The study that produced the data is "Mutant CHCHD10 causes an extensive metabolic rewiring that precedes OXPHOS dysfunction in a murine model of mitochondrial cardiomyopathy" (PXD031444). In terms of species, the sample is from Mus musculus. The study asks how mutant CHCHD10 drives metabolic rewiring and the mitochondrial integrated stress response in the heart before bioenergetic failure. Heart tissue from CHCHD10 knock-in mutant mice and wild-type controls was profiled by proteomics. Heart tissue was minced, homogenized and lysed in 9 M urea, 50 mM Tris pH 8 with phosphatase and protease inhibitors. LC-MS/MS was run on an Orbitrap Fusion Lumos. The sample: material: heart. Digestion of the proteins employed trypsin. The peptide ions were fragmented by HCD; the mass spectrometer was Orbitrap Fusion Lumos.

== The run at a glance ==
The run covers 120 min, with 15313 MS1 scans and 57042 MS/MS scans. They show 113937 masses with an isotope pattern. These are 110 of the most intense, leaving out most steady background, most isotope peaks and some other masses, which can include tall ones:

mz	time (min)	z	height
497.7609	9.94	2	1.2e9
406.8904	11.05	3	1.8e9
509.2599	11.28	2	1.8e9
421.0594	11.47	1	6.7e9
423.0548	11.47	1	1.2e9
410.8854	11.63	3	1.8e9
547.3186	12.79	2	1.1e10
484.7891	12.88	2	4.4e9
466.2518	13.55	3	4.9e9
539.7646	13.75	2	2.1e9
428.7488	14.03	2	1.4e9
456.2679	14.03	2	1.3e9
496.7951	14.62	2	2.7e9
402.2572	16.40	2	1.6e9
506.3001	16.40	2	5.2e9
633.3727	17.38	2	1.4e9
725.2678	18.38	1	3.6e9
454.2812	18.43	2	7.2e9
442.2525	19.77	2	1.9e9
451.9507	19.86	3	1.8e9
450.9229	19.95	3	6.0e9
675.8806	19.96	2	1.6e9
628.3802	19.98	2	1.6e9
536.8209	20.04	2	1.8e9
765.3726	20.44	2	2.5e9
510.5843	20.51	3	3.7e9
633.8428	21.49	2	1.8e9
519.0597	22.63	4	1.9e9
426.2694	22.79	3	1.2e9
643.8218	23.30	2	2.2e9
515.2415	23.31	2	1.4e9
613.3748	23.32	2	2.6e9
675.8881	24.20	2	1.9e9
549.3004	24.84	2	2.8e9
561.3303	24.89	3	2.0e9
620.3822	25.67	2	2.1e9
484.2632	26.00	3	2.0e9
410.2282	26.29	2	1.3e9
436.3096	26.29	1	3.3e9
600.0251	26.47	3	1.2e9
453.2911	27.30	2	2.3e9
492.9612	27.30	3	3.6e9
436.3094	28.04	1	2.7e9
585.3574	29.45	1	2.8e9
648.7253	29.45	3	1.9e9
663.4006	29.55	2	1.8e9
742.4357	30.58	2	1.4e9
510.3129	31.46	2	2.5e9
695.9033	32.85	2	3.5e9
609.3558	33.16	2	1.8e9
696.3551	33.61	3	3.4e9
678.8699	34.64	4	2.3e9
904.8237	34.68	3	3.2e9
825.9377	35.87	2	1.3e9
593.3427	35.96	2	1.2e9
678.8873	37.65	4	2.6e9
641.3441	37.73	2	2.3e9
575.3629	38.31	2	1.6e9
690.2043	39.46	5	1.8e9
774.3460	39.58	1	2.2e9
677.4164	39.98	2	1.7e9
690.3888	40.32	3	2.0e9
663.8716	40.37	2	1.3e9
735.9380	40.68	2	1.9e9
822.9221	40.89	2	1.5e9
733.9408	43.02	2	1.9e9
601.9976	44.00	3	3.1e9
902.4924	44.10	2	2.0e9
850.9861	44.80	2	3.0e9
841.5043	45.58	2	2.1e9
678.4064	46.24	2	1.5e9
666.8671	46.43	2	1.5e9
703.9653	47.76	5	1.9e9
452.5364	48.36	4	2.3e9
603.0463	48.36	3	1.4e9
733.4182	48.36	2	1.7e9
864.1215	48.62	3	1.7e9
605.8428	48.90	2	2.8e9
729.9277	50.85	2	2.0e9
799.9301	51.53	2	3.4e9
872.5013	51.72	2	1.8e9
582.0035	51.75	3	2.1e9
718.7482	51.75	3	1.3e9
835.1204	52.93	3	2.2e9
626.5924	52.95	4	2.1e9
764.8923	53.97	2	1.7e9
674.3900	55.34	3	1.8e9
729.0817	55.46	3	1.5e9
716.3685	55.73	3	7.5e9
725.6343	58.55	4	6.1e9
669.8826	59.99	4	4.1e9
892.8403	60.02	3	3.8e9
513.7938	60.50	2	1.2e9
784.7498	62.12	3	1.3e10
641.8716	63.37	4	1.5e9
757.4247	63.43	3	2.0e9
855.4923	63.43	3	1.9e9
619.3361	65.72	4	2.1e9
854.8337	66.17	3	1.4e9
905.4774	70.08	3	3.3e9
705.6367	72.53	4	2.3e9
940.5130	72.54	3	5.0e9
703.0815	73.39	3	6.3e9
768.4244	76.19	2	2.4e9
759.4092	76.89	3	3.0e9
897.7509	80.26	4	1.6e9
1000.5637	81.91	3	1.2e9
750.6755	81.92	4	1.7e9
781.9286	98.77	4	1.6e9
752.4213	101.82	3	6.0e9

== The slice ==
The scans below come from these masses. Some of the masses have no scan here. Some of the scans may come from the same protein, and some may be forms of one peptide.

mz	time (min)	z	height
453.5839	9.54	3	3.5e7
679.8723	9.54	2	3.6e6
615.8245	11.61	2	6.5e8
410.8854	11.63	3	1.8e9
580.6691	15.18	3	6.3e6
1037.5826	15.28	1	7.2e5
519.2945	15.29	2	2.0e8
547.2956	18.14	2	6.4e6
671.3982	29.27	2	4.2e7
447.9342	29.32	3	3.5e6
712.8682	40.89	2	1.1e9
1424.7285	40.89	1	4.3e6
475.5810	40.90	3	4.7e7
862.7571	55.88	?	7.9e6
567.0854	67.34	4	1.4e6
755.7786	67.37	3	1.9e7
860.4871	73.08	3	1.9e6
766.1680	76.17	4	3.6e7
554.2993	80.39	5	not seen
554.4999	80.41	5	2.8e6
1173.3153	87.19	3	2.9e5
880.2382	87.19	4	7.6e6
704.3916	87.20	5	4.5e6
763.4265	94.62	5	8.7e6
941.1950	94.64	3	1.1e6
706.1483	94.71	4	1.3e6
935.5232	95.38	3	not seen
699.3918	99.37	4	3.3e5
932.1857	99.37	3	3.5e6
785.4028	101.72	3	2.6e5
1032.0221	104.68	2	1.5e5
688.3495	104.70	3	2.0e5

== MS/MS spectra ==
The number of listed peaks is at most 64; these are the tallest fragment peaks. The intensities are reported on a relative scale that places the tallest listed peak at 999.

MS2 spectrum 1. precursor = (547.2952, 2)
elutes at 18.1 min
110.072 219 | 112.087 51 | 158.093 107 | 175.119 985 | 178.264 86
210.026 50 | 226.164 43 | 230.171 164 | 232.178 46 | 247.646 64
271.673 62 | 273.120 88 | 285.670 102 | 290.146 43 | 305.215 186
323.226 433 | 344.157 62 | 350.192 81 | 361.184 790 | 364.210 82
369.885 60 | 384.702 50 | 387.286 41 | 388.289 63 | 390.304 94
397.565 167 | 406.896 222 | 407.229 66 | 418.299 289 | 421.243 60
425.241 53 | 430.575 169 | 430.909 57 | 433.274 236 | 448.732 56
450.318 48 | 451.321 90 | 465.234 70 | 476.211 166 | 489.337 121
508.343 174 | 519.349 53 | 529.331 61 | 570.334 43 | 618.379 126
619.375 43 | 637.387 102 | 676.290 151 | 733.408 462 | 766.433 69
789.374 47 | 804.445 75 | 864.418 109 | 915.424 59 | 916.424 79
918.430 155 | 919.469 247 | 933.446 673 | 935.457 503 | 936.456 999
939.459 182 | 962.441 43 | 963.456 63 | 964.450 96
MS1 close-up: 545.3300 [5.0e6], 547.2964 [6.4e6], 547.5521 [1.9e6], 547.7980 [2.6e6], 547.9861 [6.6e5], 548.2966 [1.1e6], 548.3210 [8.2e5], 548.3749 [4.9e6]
Possible identities:
  (+304.21)-IAEDADR (near certain, 99%)
Fragment assignments: 175.119 is y1 | 290.146 is y2 | 361.184 is y3 | 476.211 is y4 | 676.290 is y6 | 418.299 is b1 | 489.337 is b2 | 618.379 is b3 | 733.408 is b4 | 804.445 is b5 | 919.469 is b6 | 158.093 is y1-NH3 | 273.120 is y2-NH3 | 344.157 is y3-NH3 | 390.304 is a1 | 112.087 is imm. R-NH3 | 305.215 is tag ion

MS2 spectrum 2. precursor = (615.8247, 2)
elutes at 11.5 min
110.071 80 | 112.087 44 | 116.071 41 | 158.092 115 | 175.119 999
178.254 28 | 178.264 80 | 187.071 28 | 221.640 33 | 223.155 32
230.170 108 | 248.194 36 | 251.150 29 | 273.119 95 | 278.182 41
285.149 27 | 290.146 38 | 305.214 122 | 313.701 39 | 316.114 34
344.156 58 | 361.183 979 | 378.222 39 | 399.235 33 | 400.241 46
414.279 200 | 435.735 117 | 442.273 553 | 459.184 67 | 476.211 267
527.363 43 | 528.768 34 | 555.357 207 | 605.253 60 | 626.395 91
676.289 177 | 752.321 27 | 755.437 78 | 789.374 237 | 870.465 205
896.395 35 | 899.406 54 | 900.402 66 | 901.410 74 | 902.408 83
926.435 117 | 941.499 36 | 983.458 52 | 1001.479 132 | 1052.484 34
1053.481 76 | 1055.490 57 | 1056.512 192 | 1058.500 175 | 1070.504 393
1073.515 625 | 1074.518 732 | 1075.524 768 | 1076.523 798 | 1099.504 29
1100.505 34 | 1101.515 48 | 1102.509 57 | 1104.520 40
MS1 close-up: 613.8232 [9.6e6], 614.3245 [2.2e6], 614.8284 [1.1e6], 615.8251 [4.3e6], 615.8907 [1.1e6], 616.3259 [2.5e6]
Relative to scan 1, this peptide measures about 137.06 Da heavier. Recurring here: that scan's y1, y2, y3, y4 and y6. Shifted by that mass: scan 1's b1 to 555.357 (b2 here), b2 to 626.395 (b3 here), b3 to 755.437 (b4 here), b4 to 870.465 (b5 here), b5 to 941.499 (b6 here).
Possible identities:
  (+304.21)-HIAEDADR (near certain, 99%)
Fragment assignments: 175.119 is y1 | 290.146 is y2 | 361.183 is y3 | 476.211 is y4 | 605.253 is y5 | 676.289 is y6 | 789.374 is y7 | 442.273 is b1 | 555.357 is b2 | 626.395 is b3 | 755.437 is b4 | 378.222 is b4^2 | 870.465 is b5 | 435.735 is b5^2 | 941.499 is b6 | 528.768 is b7^2 | 158.092 is y1-NH3 | 273.119 is y2-NH3 | 344.156 is y3-NH3 | 459.184 is y4-NH3 | 414.279 is a1 | 527.363 is a2 | 187.071 is DA internal | 316.114 is AED internal | 110.071 is imm. H | 112.087 is imm. R-NH3 | 305.214 is tag ion

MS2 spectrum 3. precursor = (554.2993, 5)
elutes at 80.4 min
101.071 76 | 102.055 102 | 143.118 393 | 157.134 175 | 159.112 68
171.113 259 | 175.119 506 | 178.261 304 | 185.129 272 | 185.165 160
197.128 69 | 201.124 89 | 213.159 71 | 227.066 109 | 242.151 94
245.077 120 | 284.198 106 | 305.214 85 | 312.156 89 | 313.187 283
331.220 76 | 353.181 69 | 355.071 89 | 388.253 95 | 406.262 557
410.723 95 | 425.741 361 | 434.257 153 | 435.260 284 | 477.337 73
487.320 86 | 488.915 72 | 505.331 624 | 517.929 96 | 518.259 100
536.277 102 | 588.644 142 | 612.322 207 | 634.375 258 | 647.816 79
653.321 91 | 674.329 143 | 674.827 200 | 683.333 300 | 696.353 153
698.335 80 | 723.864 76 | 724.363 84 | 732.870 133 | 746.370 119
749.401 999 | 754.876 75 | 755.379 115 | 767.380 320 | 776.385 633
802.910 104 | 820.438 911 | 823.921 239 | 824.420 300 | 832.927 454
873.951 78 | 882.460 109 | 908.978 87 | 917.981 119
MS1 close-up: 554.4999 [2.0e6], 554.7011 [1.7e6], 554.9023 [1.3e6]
Possible identities:
  (+304.21)-TVEDAIAVLSVAEEADRHPERR (near certain, 99%)
Fragment assignments: 175.119 is y1 | 331.220 is y2 | 425.741 is y6^2 | 647.816 is y10^2 | 683.333 is y11^2 | 732.870 is y12^2 | 488.915 is y12^3 | 776.385 is y13^2 | 517.929 is y13^3 | 832.927 is y14^2 | 882.460 is y15^2 | 588.644 is y15^3 | 917.981 is y16^2 | 612.322 is y16^3 | 406.262 is b1 | 505.331 is b2 | 634.375 is b3 | 749.401 is b4 | 820.438 is b5 | 674.329 is y11-H2O^2 | 674.827 is y11-NH3^2 | 723.864 is y12-H2O^2 | 767.380 is y13-H2O^2 | 823.921 is y14-H2O^2 | 824.420 is y14-NH3^2 | 873.951 is y15-NH3^2 | 908.978 is y16-H2O^2 | 487.320 is b2-H2O | 477.337 is a2 | 143.118 is AV-CO internal | 157.134 is AI-CO internal | 171.113 is AV internal | 185.129 is AI internal | 185.165 is VL-CO internal | 201.124 is LS internal | 213.159 is VL internal | 227.066 is ED-H2O internal | 245.077 is ED internal | 284.198 is IAV internal | 102.055 is imm. E | 305.214 is tag ion | 518.259 is y13^3 iso1 | 724.363 is y12-H2O^2 iso1

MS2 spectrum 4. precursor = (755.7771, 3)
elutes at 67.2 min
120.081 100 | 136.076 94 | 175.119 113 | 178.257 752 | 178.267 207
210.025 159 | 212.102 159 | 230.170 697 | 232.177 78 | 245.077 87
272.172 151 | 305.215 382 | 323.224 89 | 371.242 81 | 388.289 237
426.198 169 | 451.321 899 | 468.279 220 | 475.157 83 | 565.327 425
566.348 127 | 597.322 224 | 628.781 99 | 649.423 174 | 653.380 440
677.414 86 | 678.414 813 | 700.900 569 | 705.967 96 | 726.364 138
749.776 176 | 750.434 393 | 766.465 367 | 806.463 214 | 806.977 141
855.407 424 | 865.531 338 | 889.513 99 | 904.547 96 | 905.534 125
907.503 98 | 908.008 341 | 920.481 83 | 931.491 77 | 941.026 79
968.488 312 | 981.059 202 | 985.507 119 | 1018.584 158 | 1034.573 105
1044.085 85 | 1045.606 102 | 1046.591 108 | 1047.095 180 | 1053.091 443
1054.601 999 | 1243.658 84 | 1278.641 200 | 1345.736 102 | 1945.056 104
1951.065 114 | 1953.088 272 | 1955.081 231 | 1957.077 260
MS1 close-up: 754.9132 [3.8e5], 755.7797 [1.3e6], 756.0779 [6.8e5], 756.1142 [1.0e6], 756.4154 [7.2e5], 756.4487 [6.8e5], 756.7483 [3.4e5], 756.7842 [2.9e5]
Possible identities:
  (+304.21)-YEEEIK(+304.21)VLSDK(+304.21) (near certain, 99%)
Fragment assignments: 451.321 is y1 | 566.348 is y2 | 653.380 is y3 | 766.465 is y4 | 865.531 is y5 | 649.423 is y6^2 | 705.967 is y7^2 | 468.279 is b1 | 597.322 is b2 | 726.364 is b3 | 855.407 is b4 | 968.488 is b5 | 700.900 is b6^2 | 750.434 is b7^2 | 806.977 is b8^2 | 908.008 is b10^2 | 749.776 is parent-H2O^3 | 136.076 is imm. Y | 305.215 is tag ion

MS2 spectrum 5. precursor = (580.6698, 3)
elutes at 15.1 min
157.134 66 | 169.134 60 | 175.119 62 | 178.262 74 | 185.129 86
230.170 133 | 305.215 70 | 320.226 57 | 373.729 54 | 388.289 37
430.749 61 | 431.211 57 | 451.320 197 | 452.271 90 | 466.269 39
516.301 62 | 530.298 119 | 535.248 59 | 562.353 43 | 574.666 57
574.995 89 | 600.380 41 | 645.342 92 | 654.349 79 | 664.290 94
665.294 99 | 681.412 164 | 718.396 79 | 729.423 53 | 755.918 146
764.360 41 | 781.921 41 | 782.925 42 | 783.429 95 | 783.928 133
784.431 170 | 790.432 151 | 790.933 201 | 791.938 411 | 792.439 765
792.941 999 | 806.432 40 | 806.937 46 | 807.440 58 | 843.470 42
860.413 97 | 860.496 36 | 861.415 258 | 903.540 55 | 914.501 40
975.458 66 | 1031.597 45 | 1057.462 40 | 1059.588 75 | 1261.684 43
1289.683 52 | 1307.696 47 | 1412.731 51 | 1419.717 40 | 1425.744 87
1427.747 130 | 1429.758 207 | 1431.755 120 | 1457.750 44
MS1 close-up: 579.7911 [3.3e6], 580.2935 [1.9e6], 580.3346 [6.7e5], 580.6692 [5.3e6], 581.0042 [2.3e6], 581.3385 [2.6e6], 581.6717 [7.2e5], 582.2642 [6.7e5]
Possible identities:
  (+304.21)-RVGENAQTEK(+304.21) (near certain, 99%)
Fragment assignments: 451.320 is y1 | 681.412 is y3 | 373.729 is b4^2 | 860.496 is b5 | 430.749 is b5^2 | 466.269 is b6^2 | 1059.588 is b7 | 530.298 is b7^2 | 1289.683 is b9 | 645.342 is b9^2 | 562.353 is y2-H2O | 792.439 is y4-NH3 | 1261.684 is y9-H2O | 600.380 is b3-NH3 | 729.423 is b4-NH3 | 843.470 is b5-NH3 | 914.501 is b6-NH3 | 1031.597 is a7 | 574.666 is parent-H2O^3 | 574.995 is parent-NH3^3 | 305.215 is tag ion

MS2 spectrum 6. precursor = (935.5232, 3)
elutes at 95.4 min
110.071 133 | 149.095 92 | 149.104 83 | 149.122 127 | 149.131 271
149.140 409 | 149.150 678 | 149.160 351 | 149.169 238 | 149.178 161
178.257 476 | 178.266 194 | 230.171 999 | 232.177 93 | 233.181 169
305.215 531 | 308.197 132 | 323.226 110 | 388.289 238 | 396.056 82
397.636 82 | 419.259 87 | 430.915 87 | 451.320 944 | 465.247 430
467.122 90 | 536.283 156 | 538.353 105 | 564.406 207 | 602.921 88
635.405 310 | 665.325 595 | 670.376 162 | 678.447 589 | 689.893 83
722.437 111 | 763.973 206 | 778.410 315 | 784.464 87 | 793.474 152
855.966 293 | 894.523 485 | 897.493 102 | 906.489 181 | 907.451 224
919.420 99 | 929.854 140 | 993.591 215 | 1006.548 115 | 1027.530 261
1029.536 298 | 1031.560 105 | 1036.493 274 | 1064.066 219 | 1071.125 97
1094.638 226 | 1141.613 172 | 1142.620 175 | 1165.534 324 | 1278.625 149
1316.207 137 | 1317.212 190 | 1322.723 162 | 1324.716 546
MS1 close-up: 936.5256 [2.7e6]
Possible identities:
  (+304.21)-C(+57.02)AELEEELK(+304.21)TVTN(+0.98)NLK(+304.21) (near certain, 99%)
Fragment assignments: 451.320 is y1 | 564.406 is y2 | 678.447 is y3 | 793.474 is y4 | 894.523 is y5 | 993.591 is y6 | 1094.638 is y7 | 763.973 is y8^2 | 465.247 is b1 | 536.283 is b2 | 665.325 is b3 | 778.410 is b4 | 907.451 is b5 | 1036.493 is b6 | 1165.534 is b7 | 1278.625 is b8 | 855.966 is b9^2 | 906.489 is b10^2 | 1006.548 is b12^2 | 1064.066 is b13^2 | 929.854 is parent-NH3^3 | 305.215 is tag ion

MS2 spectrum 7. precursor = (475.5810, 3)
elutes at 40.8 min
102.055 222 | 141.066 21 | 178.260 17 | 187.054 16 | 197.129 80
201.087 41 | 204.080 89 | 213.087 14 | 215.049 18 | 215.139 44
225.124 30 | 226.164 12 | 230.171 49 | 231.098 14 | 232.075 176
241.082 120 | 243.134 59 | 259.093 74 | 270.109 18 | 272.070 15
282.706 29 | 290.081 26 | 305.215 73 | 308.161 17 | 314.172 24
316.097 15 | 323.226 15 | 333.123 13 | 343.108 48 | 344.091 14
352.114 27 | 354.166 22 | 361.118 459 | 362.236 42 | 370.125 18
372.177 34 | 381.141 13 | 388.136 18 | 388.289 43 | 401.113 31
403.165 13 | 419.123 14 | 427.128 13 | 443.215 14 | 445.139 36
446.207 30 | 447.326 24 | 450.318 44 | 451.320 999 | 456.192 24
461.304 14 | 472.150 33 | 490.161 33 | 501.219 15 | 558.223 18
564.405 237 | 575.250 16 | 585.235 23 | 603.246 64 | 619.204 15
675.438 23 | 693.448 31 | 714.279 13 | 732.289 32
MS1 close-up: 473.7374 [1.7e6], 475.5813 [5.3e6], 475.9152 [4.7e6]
Possible identities:
  C(+57.02)AELEEELK(+304.21) (near certain, 99%)
Fragment assignments: 451.320 is y1 | 226.164 is y1^2 | 564.405 is y2 | 282.706 is y2^2 | 693.448 is y3 | 232.075 is b2 | 361.118 is b3 | 603.246 is b5 | 732.289 is b6 | 675.438 is y3-H2O | 343.108 is b3-H2O | 456.192 is b4-H2O | 585.235 is b5-H2O | 714.279 is b6-H2O | 204.080 is a2 | 333.123 is a3 | 575.250 is a5 | 201.087 is AE internal | 215.139 is EL-CO internal | 225.124 is EL-H2O internal | 231.098 is EE-CO internal | 241.082 is EE-H2O internal | 243.134 is EL internal | 259.093 is EE internal | 314.172 is AEL internal | 354.166 is ELE-H2O internal | 370.125 is EEE-H2O internal | 372.177 is ELE internal | 388.136 is EEE internal | 443.215 is AELE internal | 501.219 is ELEE internal | 102.055 is imm. E | 305.215 is tag ion

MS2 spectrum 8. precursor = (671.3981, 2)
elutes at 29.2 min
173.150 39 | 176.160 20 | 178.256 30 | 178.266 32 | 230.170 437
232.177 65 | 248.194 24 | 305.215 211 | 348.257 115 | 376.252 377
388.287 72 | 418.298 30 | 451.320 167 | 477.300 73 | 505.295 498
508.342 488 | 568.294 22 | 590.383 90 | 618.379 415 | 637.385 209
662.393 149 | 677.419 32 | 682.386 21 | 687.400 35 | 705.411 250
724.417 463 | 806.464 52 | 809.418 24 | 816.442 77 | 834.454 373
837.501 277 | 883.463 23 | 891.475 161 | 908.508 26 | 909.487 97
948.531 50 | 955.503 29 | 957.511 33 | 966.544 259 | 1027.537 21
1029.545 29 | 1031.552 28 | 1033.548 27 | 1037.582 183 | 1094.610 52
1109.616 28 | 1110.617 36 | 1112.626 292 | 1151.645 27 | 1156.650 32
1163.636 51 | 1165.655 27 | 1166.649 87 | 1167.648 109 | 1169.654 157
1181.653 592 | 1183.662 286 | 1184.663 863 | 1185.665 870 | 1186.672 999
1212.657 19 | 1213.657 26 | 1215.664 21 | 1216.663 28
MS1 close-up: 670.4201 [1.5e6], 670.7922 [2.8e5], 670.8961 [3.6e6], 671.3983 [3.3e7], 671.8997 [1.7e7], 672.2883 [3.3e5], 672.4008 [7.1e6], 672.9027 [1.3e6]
Possible identities:
  (+304.21)-AELSEGK(+304.21) (near certain, 99%)
Fragment assignments: 451.320 is y1 | 508.342 is y2 | 637.385 is y3 | 724.417 is y4 | 837.501 is y5 | 966.544 is y6 | 376.252 is b1 | 505.295 is b2 | 618.379 is b3 | 705.411 is b4 | 834.454 is b5 | 891.475 is b6 | 948.531 is y6-H2O | 687.400 is b4-H2O | 816.442 is b5-H2O | 348.257 is a1 | 477.300 is a2 | 590.383 is a3 | 677.419 is a4 | 806.464 is a5 | 662.393 is parent-H2O^2 | 305.215 is tag ion

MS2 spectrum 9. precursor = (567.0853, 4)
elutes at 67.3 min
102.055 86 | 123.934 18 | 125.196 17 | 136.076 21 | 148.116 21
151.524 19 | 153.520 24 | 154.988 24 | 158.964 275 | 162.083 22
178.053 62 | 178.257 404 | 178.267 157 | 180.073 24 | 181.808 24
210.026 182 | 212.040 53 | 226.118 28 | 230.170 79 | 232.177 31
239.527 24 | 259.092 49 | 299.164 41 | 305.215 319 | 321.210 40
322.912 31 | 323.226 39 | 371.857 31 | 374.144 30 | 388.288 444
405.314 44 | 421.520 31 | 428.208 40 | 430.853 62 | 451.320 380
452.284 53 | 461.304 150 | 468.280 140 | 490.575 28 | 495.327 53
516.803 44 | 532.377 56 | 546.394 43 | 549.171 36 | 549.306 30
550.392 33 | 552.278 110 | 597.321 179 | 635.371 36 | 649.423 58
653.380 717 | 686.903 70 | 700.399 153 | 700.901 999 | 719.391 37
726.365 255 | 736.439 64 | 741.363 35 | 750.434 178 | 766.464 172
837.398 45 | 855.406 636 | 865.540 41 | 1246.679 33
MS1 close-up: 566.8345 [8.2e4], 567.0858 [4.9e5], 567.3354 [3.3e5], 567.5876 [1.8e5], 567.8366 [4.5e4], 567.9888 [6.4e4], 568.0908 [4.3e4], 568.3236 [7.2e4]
Same neutral mass as scan 4, at another charge and at about the same time. Shared peaks include that scan's b4, b6^2, b7^2, y1, y3, y4, y5 and y6^2.
Possible identities:
  (+304.21)-YEEEIK(+304.21)VLSDK(+304.21) (near certain, 99%)
Fragment assignments: 451.320 is y1 | 653.380 is y3 | 766.464 is y4 | 865.540 is y5 | 649.423 is y6^2 | 468.280 is b1 | 597.321 is b2 | 726.365 is b3 | 855.406 is b4 | 700.901 is b6^2 | 750.434 is b7^2 | 635.371 is y3-H2O | 837.398 is b4-H2O | 259.092 is EE internal | 532.377 is K(+304.21)V internal | 546.394 is IK(+304.21) internal | 102.055 is imm. E | 136.076 is imm. Y | 305.215 is tag ion

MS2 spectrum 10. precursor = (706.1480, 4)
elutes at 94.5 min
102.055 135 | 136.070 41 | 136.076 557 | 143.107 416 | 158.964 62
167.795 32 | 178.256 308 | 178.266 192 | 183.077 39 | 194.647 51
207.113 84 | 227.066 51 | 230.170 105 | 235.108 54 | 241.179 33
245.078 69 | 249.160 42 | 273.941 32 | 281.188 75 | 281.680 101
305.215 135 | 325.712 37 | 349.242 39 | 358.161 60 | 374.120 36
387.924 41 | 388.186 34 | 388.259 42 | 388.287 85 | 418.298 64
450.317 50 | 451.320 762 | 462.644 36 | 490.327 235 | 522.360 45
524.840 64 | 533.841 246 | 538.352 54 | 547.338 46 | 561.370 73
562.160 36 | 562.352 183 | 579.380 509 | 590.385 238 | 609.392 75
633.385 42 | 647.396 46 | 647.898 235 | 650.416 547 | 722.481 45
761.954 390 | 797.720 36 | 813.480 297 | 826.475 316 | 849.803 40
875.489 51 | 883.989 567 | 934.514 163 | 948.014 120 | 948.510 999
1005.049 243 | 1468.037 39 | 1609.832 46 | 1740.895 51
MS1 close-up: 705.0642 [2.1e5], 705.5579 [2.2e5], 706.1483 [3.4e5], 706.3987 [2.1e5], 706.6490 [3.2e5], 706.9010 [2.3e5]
Possible identities:
  (+304.21)-LEK(+304.21)SIDDLEDELYAQK(+304.21) (near certain, 99%)
Fragment assignments: 451.320 is y1 | 579.380 is y2 | 650.416 is y3 | 325.712 is y3^2 | 813.480 is y4 | 418.298 is b1 | 547.338 is b2 | 490.327 is b3^2 | 533.841 is b4^2 | 590.385 is b5^2 | 647.898 is b6^2 | 761.954 is b8^2 | 826.475 is b9^2 | 883.989 is b10^2 | 948.510 is b11^2 | 1005.049 is b12^2 | 561.370 is y2-H2O | 562.352 is y2-NH3 | 281.680 is y2-NH3^2 | 633.385 is y3-NH3 | 524.840 is b4-H2O^2 | 207.113 is YA-CO internal | 227.066 is ED-H2O internal | 235.108 is YA internal | 245.078 is ED internal | 358.161 is DLE internal | 374.120 is EDE internal | 102.055 is imm. E | 136.076 is imm. Y | 305.215 is tag ion

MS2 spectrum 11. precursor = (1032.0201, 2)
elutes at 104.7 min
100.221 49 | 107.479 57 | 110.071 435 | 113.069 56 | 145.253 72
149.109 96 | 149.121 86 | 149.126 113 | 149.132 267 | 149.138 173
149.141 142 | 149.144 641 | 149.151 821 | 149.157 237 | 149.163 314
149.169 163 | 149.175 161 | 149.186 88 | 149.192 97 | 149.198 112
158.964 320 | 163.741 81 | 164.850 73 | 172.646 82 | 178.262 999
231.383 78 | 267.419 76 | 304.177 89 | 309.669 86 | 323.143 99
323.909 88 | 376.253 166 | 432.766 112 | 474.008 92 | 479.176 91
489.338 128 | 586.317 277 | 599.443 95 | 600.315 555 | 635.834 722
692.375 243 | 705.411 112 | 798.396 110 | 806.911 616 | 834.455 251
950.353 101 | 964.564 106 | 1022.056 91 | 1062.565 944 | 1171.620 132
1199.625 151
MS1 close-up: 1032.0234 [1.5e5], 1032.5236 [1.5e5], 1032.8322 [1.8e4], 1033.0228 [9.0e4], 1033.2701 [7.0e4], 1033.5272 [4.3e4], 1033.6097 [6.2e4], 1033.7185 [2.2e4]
Possible identities:
  (+304.21)-AISEELDHALNDMTSI (near certain, 99%)
Fragment assignments: 376.253 is b1 | 489.338 is b2 | 705.411 is b4 | 834.455 is b5 | 1062.565 is b7 | 1199.625 is b8 | 600.315 is b8^2 | 635.834 is b9^2 | 692.375 is b10^2 | 806.911 is b12^2 | 798.396 is b12-NH3^2 | 110.071 is imm. H

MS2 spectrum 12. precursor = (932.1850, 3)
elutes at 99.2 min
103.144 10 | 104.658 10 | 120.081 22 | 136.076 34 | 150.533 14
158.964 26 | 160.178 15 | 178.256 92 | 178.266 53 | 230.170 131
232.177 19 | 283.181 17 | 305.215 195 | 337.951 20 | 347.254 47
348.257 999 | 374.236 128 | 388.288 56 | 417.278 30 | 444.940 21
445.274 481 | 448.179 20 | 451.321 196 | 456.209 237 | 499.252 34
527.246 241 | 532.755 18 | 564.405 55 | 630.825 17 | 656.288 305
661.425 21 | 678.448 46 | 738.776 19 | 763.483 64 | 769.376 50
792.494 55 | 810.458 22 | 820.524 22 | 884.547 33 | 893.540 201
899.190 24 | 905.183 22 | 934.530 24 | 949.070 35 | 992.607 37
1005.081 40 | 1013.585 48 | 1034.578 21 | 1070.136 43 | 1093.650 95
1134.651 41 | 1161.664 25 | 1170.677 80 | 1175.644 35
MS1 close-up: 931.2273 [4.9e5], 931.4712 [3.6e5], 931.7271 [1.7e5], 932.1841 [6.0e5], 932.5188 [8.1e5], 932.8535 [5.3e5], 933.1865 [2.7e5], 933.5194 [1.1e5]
Against scan 6, this peptide measures about 10.01 Da lighter. Shared peaks include scan 6's y1, y2 and y3.
Possible identities:
  (+304.21)-C(+47.98)AELEEELK(+304.21)TVTNNLK(+304.21) (very likely, 90%)
Fragment assignments: 451.321 is y1 | 564.405 is y2 | 678.448 is y3 | 792.494 is y4 | 893.540 is y5 | 992.607 is y6 | 1093.650 is y7 | 763.483 is y8^2 | 884.547 is y10^2 | 949.070 is y11^2 | 1013.585 is y12^2 | 1070.136 is y13^2 | 1134.651 is y14^2 | 456.209 is b1 | 527.246 is b2 | 656.288 is b3 | 769.376 is b4 | 661.425 is y3-NH3 | 1005.081 is y12-NH3^2 | 1161.664 is y15-NH3^2 | 499.252 is a2 | 305.215 is tag ion

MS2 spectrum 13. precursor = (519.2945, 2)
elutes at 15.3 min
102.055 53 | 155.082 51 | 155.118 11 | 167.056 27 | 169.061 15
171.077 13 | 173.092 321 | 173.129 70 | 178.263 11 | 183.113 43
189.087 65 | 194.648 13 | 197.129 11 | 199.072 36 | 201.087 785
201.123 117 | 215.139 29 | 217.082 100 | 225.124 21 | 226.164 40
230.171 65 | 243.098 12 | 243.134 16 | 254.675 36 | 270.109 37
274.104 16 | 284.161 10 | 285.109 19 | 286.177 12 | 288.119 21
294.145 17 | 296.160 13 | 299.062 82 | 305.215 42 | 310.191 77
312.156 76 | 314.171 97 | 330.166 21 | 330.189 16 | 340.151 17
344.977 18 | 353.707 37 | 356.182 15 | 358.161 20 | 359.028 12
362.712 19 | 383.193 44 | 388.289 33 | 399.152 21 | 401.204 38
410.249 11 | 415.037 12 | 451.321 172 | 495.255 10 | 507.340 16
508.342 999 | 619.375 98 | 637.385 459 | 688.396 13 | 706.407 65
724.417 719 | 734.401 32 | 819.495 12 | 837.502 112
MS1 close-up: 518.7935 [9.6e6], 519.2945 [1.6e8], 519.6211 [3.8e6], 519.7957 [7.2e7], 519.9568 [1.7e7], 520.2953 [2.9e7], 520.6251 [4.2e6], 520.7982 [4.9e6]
Compared with scan 8, this peptide measures about 304.21 Da lighter. Recurring here: that scan's y1, y2, y3, y4 and y5. Moved by the same mass: that scan's b2 to 201.087, b3 to 314.171, b4 to 401.204.
Possible identities:
  AELSEGK(+304.21) (near certain, 98%)
Fragment assignments: 451.321 is y1 | 508.342 is y2 | 637.385 is y3 | 724.417 is y4 | 362.712 is y4^2 | 837.502 is y5 | 201.087 is b2 | 314.171 is b3 | 401.204 is b4 | 619.375 is y3-H2O | 706.407 is y4-H2O | 353.707 is y4-H2O^2 | 819.495 is y5-H2O | 410.249 is y5-H2O^2 | 296.160 is b3-H2O | 383.193 is b4-H2O | 173.092 is a2 | 286.177 is a3 | 173.129 is LS-CO internal | 183.113 is LS-H2O internal | 189.087 is SE-CO internal | 199.072 is SE-H2O internal | 201.123 is LS internal | 215.139 is EL-CO internal | 217.082 is SE internal | 225.124 is EL-H2O internal | 243.134 is EL internal | 274.104 is SEG internal | 312.156 is ELS-H2O internal | 330.166 is ELS internal | 102.055 is imm. E | 305.215 is tag ion

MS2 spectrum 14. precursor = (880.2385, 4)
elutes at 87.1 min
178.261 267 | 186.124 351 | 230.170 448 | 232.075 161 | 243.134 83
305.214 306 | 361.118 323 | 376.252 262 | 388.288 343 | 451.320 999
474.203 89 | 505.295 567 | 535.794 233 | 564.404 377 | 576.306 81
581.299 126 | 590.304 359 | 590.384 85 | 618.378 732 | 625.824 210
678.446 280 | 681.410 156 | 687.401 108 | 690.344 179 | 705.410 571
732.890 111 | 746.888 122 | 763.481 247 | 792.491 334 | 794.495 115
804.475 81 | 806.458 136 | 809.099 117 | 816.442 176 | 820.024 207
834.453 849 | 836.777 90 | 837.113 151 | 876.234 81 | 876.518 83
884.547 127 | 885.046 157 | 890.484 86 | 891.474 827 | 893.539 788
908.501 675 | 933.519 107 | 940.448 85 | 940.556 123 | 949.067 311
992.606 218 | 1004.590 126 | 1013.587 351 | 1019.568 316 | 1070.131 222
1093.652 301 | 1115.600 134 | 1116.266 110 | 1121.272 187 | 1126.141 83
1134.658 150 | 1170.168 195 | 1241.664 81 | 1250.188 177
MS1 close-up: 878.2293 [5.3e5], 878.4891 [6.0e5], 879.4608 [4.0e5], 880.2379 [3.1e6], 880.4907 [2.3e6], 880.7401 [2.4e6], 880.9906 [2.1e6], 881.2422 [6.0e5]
Against scan 6, the neutral mass is about 713.38 Da heavier. Shared peaks include scan 6's y1, y2 and y3.
Possible identities:
  AELSEGK(+304.21)C(+57.02)AELEEELK(+304.21)TVTNNLK(+304.21) (near certain, 99%)
Fragment assignments: 451.320 is y1 | 564.404 is y2 | 678.446 is y3 | 792.491 is y4 | 893.539 is y5 | 992.606 is y6 | 1093.652 is y7 | 763.481 is y8^2 | 820.024 is y9^2 | 884.547 is y10^2 | 949.067 is y11^2 | 1013.587 is y12^2 | 1070.131 is y13^2 | 1134.658 is y14^2 | 1170.168 is y15^2 | 1250.188 is y16^2 | 1019.568 is b7 | 590.304 is b8^2 | 625.824 is b9^2 | 690.344 is b10^2 | 746.888 is b11^2 | 940.448 is b14^2 | 809.099 is b16^3 | 876.518 is y5-NH3 | 940.556 is y11-NH3^2 | 1004.590 is y12-H2O^2 | 1126.141 is y14-NH3^2 | 1241.664 is y16-NH3^2 | 581.299 is b8-H2O^2 | 232.075 is C(+57.02)A internal | 243.134 is EL internal | 361.118 is C(+57.02)AE internal | 474.203 is C(+57.02)AEL internal | 804.475 is EELK(+304.21) internal | 305.214 is tag ion | 885.046 is y10^2 iso1

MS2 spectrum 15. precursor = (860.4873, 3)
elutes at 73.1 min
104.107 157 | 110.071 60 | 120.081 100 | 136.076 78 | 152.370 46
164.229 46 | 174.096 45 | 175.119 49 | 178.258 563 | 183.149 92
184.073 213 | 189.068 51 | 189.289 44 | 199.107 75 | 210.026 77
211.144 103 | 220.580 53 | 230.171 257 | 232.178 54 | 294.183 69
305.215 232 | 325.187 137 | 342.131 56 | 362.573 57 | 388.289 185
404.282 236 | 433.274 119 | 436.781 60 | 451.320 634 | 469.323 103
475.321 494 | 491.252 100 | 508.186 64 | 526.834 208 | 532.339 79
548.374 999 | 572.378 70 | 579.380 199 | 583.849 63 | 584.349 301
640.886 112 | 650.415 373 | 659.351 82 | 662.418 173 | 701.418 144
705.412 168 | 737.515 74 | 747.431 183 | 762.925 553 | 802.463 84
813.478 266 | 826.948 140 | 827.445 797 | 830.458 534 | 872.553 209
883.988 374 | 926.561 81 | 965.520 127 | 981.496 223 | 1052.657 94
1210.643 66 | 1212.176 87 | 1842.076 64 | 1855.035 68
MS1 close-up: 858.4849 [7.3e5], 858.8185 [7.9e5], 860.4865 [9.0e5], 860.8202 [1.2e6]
Relative to scan 10, the neutral mass is about 242.12 Da lighter. Recurring here: that scan's y1, y2, y3 and y4. Moved by the same mass, divided by the ion's charge: that scan's b5^2 to 469.323 (b3^2 here), b6^2 to 526.834 (b4^2 here), b8^2 to 640.886 (b6^2 here), b9^2 to 705.412 (b7^2 here), b10^2 to 762.925 (b8^2 here).
Possible identities:
  (+304.21)-K(+304.21)SIDDLEDELYAQK(+304.21) (near certain, 99%)
Fragment assignments: 451.320 is y1 | 579.380 is y2 | 650.415 is y3 | 813.478 is y4 | 926.561 is y5 | 737.515 is b1 | 469.323 is b3^2 | 1052.657 is b4 | 526.834 is b4^2 | 584.349 is b5^2 | 640.886 is b6^2 | 705.412 is b7^2 | 762.925 is b8^2 | 827.445 is b9^2 | 883.988 is b10^2 | 965.520 is b11^2 | 136.076 is imm. Y | 305.215 is tag ion

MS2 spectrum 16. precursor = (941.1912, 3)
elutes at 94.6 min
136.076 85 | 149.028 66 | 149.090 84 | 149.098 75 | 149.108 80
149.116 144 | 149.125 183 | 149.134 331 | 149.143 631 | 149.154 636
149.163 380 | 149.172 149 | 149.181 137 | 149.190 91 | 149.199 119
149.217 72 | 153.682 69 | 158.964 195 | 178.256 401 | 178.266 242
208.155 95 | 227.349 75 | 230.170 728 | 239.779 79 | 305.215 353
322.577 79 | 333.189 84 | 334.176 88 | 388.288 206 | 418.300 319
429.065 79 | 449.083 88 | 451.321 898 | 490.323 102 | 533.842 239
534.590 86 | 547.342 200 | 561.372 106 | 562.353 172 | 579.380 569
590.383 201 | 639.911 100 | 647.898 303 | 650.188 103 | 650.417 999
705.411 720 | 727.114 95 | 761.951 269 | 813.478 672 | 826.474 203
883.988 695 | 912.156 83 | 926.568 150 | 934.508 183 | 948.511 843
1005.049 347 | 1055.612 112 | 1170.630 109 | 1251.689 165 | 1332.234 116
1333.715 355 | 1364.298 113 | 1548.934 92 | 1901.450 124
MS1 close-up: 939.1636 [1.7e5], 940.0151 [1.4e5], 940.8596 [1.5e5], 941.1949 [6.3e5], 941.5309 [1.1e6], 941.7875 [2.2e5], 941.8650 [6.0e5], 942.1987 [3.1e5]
The same neutral mass as scan 10, in a different charge state and at about the same time. Recurring here: that scan's b9^2, b10^2, b11^2, b12^2, y1, y2, y3 and y4.
Possible identities:
  (+304.21)-LEK(+304.21)SIDDLEDELYAQK(+304.21) (near certain, 99%)
Fragment assignments: 451.321 is y1 | 579.380 is y2 | 650.417 is y3 | 813.478 is y4 | 926.568 is y5 | 1055.612 is y6 | 1170.630 is y7 | 418.300 is b1 | 547.342 is b2 | 490.323 is b3^2 | 533.842 is b4^2 | 590.383 is b5^2 | 647.898 is b6^2 | 705.411 is b7^2 | 761.951 is b8^2 | 826.474 is b9^2 | 883.988 is b10^2 | 948.511 is b11^2 | 1005.049 is b12^2 | 561.372 is y2-H2O | 562.353 is y2-NH3 | 136.076 is imm. Y | 305.215 is tag ion

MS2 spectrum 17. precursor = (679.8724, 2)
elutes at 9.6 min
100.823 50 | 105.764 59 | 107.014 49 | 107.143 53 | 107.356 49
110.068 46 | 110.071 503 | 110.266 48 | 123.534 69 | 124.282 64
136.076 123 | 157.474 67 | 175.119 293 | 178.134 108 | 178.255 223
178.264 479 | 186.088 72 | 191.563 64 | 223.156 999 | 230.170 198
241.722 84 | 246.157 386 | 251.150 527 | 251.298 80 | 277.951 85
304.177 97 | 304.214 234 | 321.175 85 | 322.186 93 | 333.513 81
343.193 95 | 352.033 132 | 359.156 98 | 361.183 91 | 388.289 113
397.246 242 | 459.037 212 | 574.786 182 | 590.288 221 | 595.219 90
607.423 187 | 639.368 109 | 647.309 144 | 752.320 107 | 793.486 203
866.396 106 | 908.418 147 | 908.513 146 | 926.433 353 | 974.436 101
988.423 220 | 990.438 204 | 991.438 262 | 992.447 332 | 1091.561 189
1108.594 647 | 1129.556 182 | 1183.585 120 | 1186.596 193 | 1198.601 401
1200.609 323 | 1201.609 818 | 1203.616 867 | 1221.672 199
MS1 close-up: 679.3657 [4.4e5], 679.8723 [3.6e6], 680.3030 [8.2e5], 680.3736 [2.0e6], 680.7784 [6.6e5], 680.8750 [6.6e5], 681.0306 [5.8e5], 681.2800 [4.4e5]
Possible identities:
  HIAEDADRK(+304.21) (near certain, 99%)
Fragment assignments: 607.423 is y2 | 793.486 is y4 | 397.246 is y4^2 | 908.513 is y5 | 1108.594 is y7 | 1221.672 is y8 | 251.150 is b2 | 322.186 is b3 | 752.320 is b7 | 908.418 is b8 | 1091.561 is y7-NH3 | 304.177 is b3-H2O | 223.156 is a2 | 110.071 is imm. H

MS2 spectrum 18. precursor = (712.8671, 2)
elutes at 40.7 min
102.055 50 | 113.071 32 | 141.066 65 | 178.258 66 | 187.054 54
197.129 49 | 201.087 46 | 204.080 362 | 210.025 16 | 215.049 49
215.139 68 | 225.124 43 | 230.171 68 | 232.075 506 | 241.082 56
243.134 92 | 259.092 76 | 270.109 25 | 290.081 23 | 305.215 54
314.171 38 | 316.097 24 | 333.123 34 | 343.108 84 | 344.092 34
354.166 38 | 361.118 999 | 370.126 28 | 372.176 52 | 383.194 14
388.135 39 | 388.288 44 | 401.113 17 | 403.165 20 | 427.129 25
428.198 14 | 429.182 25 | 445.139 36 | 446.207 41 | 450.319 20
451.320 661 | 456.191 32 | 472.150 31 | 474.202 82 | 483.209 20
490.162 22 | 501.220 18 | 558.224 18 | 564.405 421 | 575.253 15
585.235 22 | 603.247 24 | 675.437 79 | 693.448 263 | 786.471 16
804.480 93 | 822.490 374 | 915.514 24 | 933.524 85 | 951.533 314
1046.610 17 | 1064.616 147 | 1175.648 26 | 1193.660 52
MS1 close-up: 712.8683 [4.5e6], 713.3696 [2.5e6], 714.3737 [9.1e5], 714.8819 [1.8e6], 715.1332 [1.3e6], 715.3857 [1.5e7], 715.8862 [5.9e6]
The same neutral mass as scan 7, at another charge and at about the same time. Shared peaks include scan 7's b2, b3, b5, y1, y2 and y3.
Possible identities:
  C(+57.02)AELEEELK(+304.21) (near certain, 99%)
Fragment assignments: 451.320 is y1 | 564.405 is y2 | 693.448 is y3 | 822.490 is y4 | 951.533 is y5 | 1064.616 is y6 | 1193.660 is y7 | 232.075 is b2 | 361.118 is b3 | 474.202 is b4 | 603.247 is b5 | 675.437 is y3-H2O | 804.480 is y4-H2O | 933.524 is y5-H2O | 1046.610 is y6-H2O | 1175.648 is y7-H2O | 343.108 is b3-H2O | 456.191 is b4-H2O | 585.235 is b5-H2O | 204.080 is a2 | 333.123 is a3 | 446.207 is a4 | 575.253 is a5 | 201.087 is AE internal | 215.139 is EL-CO internal | 225.124 is EL-H2O internal | 241.082 is EE-H2O internal | 243.134 is EL internal | 259.092 is EE internal | 314.171 is AEL internal | 354.166 is ELE-H2O internal | 370.126 is EEE-H2O internal | 372.176 is ELE internal | 388.135 is EEE internal | 501.220 is ELEE internal | 102.055 is imm. E | 305.215 is tag ion

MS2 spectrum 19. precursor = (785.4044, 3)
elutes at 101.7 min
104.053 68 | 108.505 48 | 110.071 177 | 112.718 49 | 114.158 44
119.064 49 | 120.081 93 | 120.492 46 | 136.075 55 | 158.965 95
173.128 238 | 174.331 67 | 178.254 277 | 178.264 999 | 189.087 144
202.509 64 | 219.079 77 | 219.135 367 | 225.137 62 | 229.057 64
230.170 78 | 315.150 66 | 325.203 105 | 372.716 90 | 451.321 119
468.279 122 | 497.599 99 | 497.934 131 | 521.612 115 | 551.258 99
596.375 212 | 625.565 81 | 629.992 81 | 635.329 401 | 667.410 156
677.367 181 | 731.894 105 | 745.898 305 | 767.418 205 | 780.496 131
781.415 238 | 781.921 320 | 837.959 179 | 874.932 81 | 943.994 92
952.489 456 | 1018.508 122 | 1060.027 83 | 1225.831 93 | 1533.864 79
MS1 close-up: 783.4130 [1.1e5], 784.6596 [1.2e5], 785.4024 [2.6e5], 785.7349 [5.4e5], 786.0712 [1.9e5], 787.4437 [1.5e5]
Compared with scan 11, the neutral mass is about 291.17 Da heavier. Shifted by that mass, divided by the ion's charge: scan 11's b1 to 667.410 (b3 here), b2 to 780.496 (b4 here), b8^2 to 745.898 (b10^2 here), b9^2 to 781.415 (b11^2 here), b10^2 to 837.959 (b12^2 here).
Possible identities:
  YK(+304.21)AISEELDHALNDMTSI (near certain, 99%)
Fragment assignments: 219.135 is y2 | 596.375 is b2 | 667.410 is b3 | 780.496 is b4 | 677.367 is b9^2 | 745.898 is b10^2 | 781.415 is b11^2 | 837.959 is b12^2 | 952.489 is b14^2 | 325.203 is b3-H2O^2 | 1060.027 is b16-NH3^2 | 104.053 is imm. M | 110.071 is imm. H | 136.075 is imm. Y | 781.921 is b11^2 iso1

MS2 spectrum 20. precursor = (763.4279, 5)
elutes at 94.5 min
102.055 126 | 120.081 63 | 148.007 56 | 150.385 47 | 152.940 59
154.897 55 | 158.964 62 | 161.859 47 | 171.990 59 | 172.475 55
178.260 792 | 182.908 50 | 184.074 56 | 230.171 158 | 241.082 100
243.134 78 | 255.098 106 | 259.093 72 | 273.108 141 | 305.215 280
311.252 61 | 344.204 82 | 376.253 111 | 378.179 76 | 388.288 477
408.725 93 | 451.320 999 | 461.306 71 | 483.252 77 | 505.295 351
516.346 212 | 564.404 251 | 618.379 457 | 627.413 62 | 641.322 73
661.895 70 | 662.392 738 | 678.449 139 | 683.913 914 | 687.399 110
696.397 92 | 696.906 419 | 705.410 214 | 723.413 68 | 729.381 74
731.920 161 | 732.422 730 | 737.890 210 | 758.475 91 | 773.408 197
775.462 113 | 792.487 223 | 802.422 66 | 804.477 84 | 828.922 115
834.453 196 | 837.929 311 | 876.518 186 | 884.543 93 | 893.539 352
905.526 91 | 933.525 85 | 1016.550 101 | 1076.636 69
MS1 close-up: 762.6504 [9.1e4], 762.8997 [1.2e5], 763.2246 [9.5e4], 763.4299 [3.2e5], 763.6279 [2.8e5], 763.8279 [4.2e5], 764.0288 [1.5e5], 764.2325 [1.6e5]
Relative to scan 14, this peptide measures about 295.18 Da heavier. Shared peaks include that scan's y1, y2, y3, y4, y5 and y10^2. Moved by the same mass, divided by the ion's charge: that scan's b8^2 to 737.890, b9^2 to 773.408, b10^2 to 837.929.
Possible identities:
  (+304.21)-AELSEGK(+304.21)C(+47.98)AELEEELK(+304.21)TVTNNLK(+304.21) (very likely, 90%)
Fragment assignments: 451.320 is y1 | 564.404 is y2 | 678.449 is y3 | 792.487 is y4 | 893.539 is y5 | 884.543 is y10^2 | 376.253 is b1 | 505.295 is b2 | 618.379 is b3 | 705.410 is b4 | 834.453 is b5 | 662.392 is b7^2 | 737.890 is b8^2 | 773.408 is b9^2 | 837.929 is b10^2 | 775.462 is y4-NH3 | 876.518 is y5-NH3 | 1076.636 is y7-NH3 | 687.399 is b4-H2O | 729.381 is b8-NH3^2 | 828.922 is b10-H2O^2 | 241.082 is EE-H2O internal | 243.134 is EL internal | 259.093 is EE internal | 641.322 is GK(+304.21)C(+47.98) internal | 804.477 is EELK(+304.21) internal | 102.055 is imm. E | 305.215 is tag ion

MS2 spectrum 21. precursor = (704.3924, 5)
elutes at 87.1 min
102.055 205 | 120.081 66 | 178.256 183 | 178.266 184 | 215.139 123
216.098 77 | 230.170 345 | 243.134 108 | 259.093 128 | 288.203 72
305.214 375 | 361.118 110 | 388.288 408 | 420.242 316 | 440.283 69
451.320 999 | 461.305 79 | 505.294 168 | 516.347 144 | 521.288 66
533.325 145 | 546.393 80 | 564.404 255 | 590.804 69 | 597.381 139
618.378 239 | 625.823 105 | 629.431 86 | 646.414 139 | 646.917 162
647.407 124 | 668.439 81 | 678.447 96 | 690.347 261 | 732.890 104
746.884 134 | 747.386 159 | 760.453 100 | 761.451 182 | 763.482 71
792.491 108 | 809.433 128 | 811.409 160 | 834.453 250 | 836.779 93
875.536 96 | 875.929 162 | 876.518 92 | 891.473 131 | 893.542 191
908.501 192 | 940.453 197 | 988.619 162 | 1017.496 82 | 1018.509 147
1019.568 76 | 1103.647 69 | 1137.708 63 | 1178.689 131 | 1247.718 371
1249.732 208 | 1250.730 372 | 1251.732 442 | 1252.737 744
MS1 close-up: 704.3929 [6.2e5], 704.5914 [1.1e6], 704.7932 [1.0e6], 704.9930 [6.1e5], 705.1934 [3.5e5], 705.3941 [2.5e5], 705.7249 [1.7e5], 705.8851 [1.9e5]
The same neutral mass as scan 14, in a different charge state and at about the same time. Shared peaks include that scan's b11^2, b14^2, y1, y2, y3, y4, y5 and y8^2.
Possible identities:
  AELSEGK(+304.21)C(+57.02)AELEEELK(+304.21)TVTNNLK(+304.21) (near certain, 99%)
Fragment assignments: 451.320 is y1 | 564.404 is y2 | 678.447 is y3 | 792.491 is y4 | 893.542 is y5 | 763.482 is y8^2 | 1019.568 is b7 | 625.823 is b9^2 | 690.347 is b10^2 | 746.884 is b11^2 | 811.409 is b12^2 | 875.929 is b13^2 | 940.453 is b14^2 | 546.393 is y2-H2O | 875.536 is y5-H2O | 876.518 is y5-NH3 | 361.118 is C(+57.02)AE internal | 102.055 is imm. E | 305.214 is tag ion | 747.386 is b11^2 iso1

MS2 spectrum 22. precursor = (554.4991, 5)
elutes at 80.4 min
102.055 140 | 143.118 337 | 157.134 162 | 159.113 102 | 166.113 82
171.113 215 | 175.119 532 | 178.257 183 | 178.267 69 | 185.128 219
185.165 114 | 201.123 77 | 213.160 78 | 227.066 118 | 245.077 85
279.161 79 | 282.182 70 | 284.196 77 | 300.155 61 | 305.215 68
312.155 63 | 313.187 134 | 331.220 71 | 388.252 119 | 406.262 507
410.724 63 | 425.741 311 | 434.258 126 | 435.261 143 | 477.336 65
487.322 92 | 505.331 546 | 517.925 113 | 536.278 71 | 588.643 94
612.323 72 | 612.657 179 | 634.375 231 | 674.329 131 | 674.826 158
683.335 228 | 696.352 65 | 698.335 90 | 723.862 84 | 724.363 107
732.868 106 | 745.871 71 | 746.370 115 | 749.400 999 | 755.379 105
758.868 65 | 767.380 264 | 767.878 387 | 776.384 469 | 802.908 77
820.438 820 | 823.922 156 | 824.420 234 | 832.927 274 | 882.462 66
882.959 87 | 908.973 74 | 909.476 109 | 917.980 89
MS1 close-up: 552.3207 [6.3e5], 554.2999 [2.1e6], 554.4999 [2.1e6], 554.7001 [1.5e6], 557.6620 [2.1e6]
Possible identities:
  (+304.21)-TVEDAIAVLSVAEEADRHPERR with an M+1 precursor (near certain, 99%)
Fragment assignments: 175.119 is y1 | 331.220 is y2 | 166.113 is y2^2 | 279.161 is y4^2 | 425.741 is y6^2 | 683.335 is y11^2 | 732.868 is y12^2 | 776.384 is y13^2 | 517.925 is y13^3 | 832.927 is y14^2 | 882.462 is y15^2 | 588.643 is y15^3 | 917.980 is y16^2 | 612.323 is y16^3 | 406.262 is b1 | 505.331 is b2 | 634.375 is b3 | 749.400 is b4 | 820.438 is b5 | 674.329 is y11-H2O^2 | 674.826 is y11-NH3^2 | 723.862 is y12-H2O^2 | 767.380 is y13-H2O^2 | 767.878 is y13-NH3^2 | 823.922 is y14-H2O^2 | 824.420 is y14-NH3^2 | 908.973 is y16-H2O^2 | 487.322 is b2-H2O | 477.336 is a2 | 143.118 is AV-CO internal | 157.134 is AI-CO internal | 171.113 is AV internal | 185.128 is AI internal | 185.165 is VL-CO internal | 201.123 is LS internal | 213.160 is VL internal | 227.066 is ED-H2O internal | 245.077 is ED internal | 284.196 is IAV internal | 300.155 is DAI internal | 102.055 is imm. E | 305.215 is tag ion | 612.657 is y16^3 iso1 | 724.363 is y12-H2O^2 iso1 | 882.959 is y15^2 iso1 | 909.476 is y16-H2O^2 iso1

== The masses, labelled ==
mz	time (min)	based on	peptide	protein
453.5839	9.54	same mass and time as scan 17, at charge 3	HIAEDADRK(+304.21)	Tpm1
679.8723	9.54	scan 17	HIAEDADRK(+304.21)	Tpm1
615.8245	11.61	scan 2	(+304.21)-HIAEDADR	Tpm1
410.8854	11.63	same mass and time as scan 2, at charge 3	(+304.21)-HIAEDADR	Tpm1
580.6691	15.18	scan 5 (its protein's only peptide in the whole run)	(+304.21)-RVGENAQTEK(+304.21)	Rhd (rests on one peptide)
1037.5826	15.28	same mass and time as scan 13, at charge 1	AELSEGK(+304.21)	Tpm1
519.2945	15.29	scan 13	AELSEGK(+304.21)	Tpm1
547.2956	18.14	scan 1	(+304.21)-IAEDADR	Tpm1
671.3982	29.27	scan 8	(+304.21)-AELSEGK(+304.21)	Tpm1
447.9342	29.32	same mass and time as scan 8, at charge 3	(+304.21)-AELSEGK(+304.21)	Tpm1
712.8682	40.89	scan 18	C(+57.02)AELEEELK(+304.21)	Tpm1
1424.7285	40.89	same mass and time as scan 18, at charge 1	C(+57.02)AELEEELK(+304.21)	Tpm1
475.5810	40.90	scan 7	C(+57.02)AELEEELK(+304.21)	Tpm1
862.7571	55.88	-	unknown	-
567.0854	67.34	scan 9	(+304.21)-YEEEIK(+304.21)VLSDK(+304.21)	Tpm1
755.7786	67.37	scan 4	(+304.21)-YEEEIK(+304.21)VLSDK(+304.21)	Tpm1
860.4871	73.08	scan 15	(+304.21)-K(+304.21)SIDDLEDELYAQK(+304.21)	Tpm1
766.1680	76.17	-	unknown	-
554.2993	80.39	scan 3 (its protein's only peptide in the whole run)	(+304.21)-TVEDAIAVLSVAEEADRHPERR	Ccdc124 (rests on one peptide)
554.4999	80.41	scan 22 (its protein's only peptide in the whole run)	(+304.21)-TVEDAIAVLSVAEEADRHPERR with an M+1 precursor	Ccdc124 (rests on one peptide)
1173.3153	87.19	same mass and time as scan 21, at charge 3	AELSEGK(+304.21)C(+57.02)AELEEELK(+304.21)TVTNNLK(+304.21)	Tpm1
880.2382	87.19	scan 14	AELSEGK(+304.21)C(+57.02)AELEEELK(+304.21)TVTNNLK(+304.21)	Tpm1
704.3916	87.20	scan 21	AELSEGK(+304.21)C(+57.02)AELEEELK(+304.21)TVTNNLK(+304.21)	Tpm1
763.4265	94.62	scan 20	(+304.21)-AELSEGK(+304.21)C(+47.98)AELEEELK(+304.21)TVTNNLK(+304.21)	Tpm1
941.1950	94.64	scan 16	(+304.21)-LEK(+304.21)SIDDLEDELYAQK(+304.21)	Tpm1
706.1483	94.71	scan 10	(+304.21)-LEK(+304.21)SIDDLEDELYAQK(+304.21)	Tpm1
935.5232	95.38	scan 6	(+304.21)-C(+57.02)AELEEELK(+304.21)TVTN(+0.98)NLK(+304.21)	Tpm1
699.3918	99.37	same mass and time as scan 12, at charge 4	(+304.21)-C(+47.98)AELEEELK(+304.21)TVTNNLK(+304.21)	Tpm1
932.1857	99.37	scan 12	(+304.21)-C(+47.98)AELEEELK(+304.21)TVTNNLK(+304.21)	Tpm1
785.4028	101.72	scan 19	YK(+304.21)AISEELDHALNDMTSI	Tpm1
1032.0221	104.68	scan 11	(+304.21)-AISEELDHALNDMTSI	Tpm1
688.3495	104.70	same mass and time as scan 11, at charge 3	(+304.21)-AISEELDHALNDMTSI	Tpm1

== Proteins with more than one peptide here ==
- Scans 1, 2, 4, 6, 7, 8, 9, 10, 11, 12, 13, 14, 15, 16, 17, 18, 19, 20 and 21: 12 peptides of Tropomyosin alpha-1 chain (Tpm1, P58771). These scans cover residues 153-161, 183-205, 221-231, 249-264 and 267-284 of its 284 residues.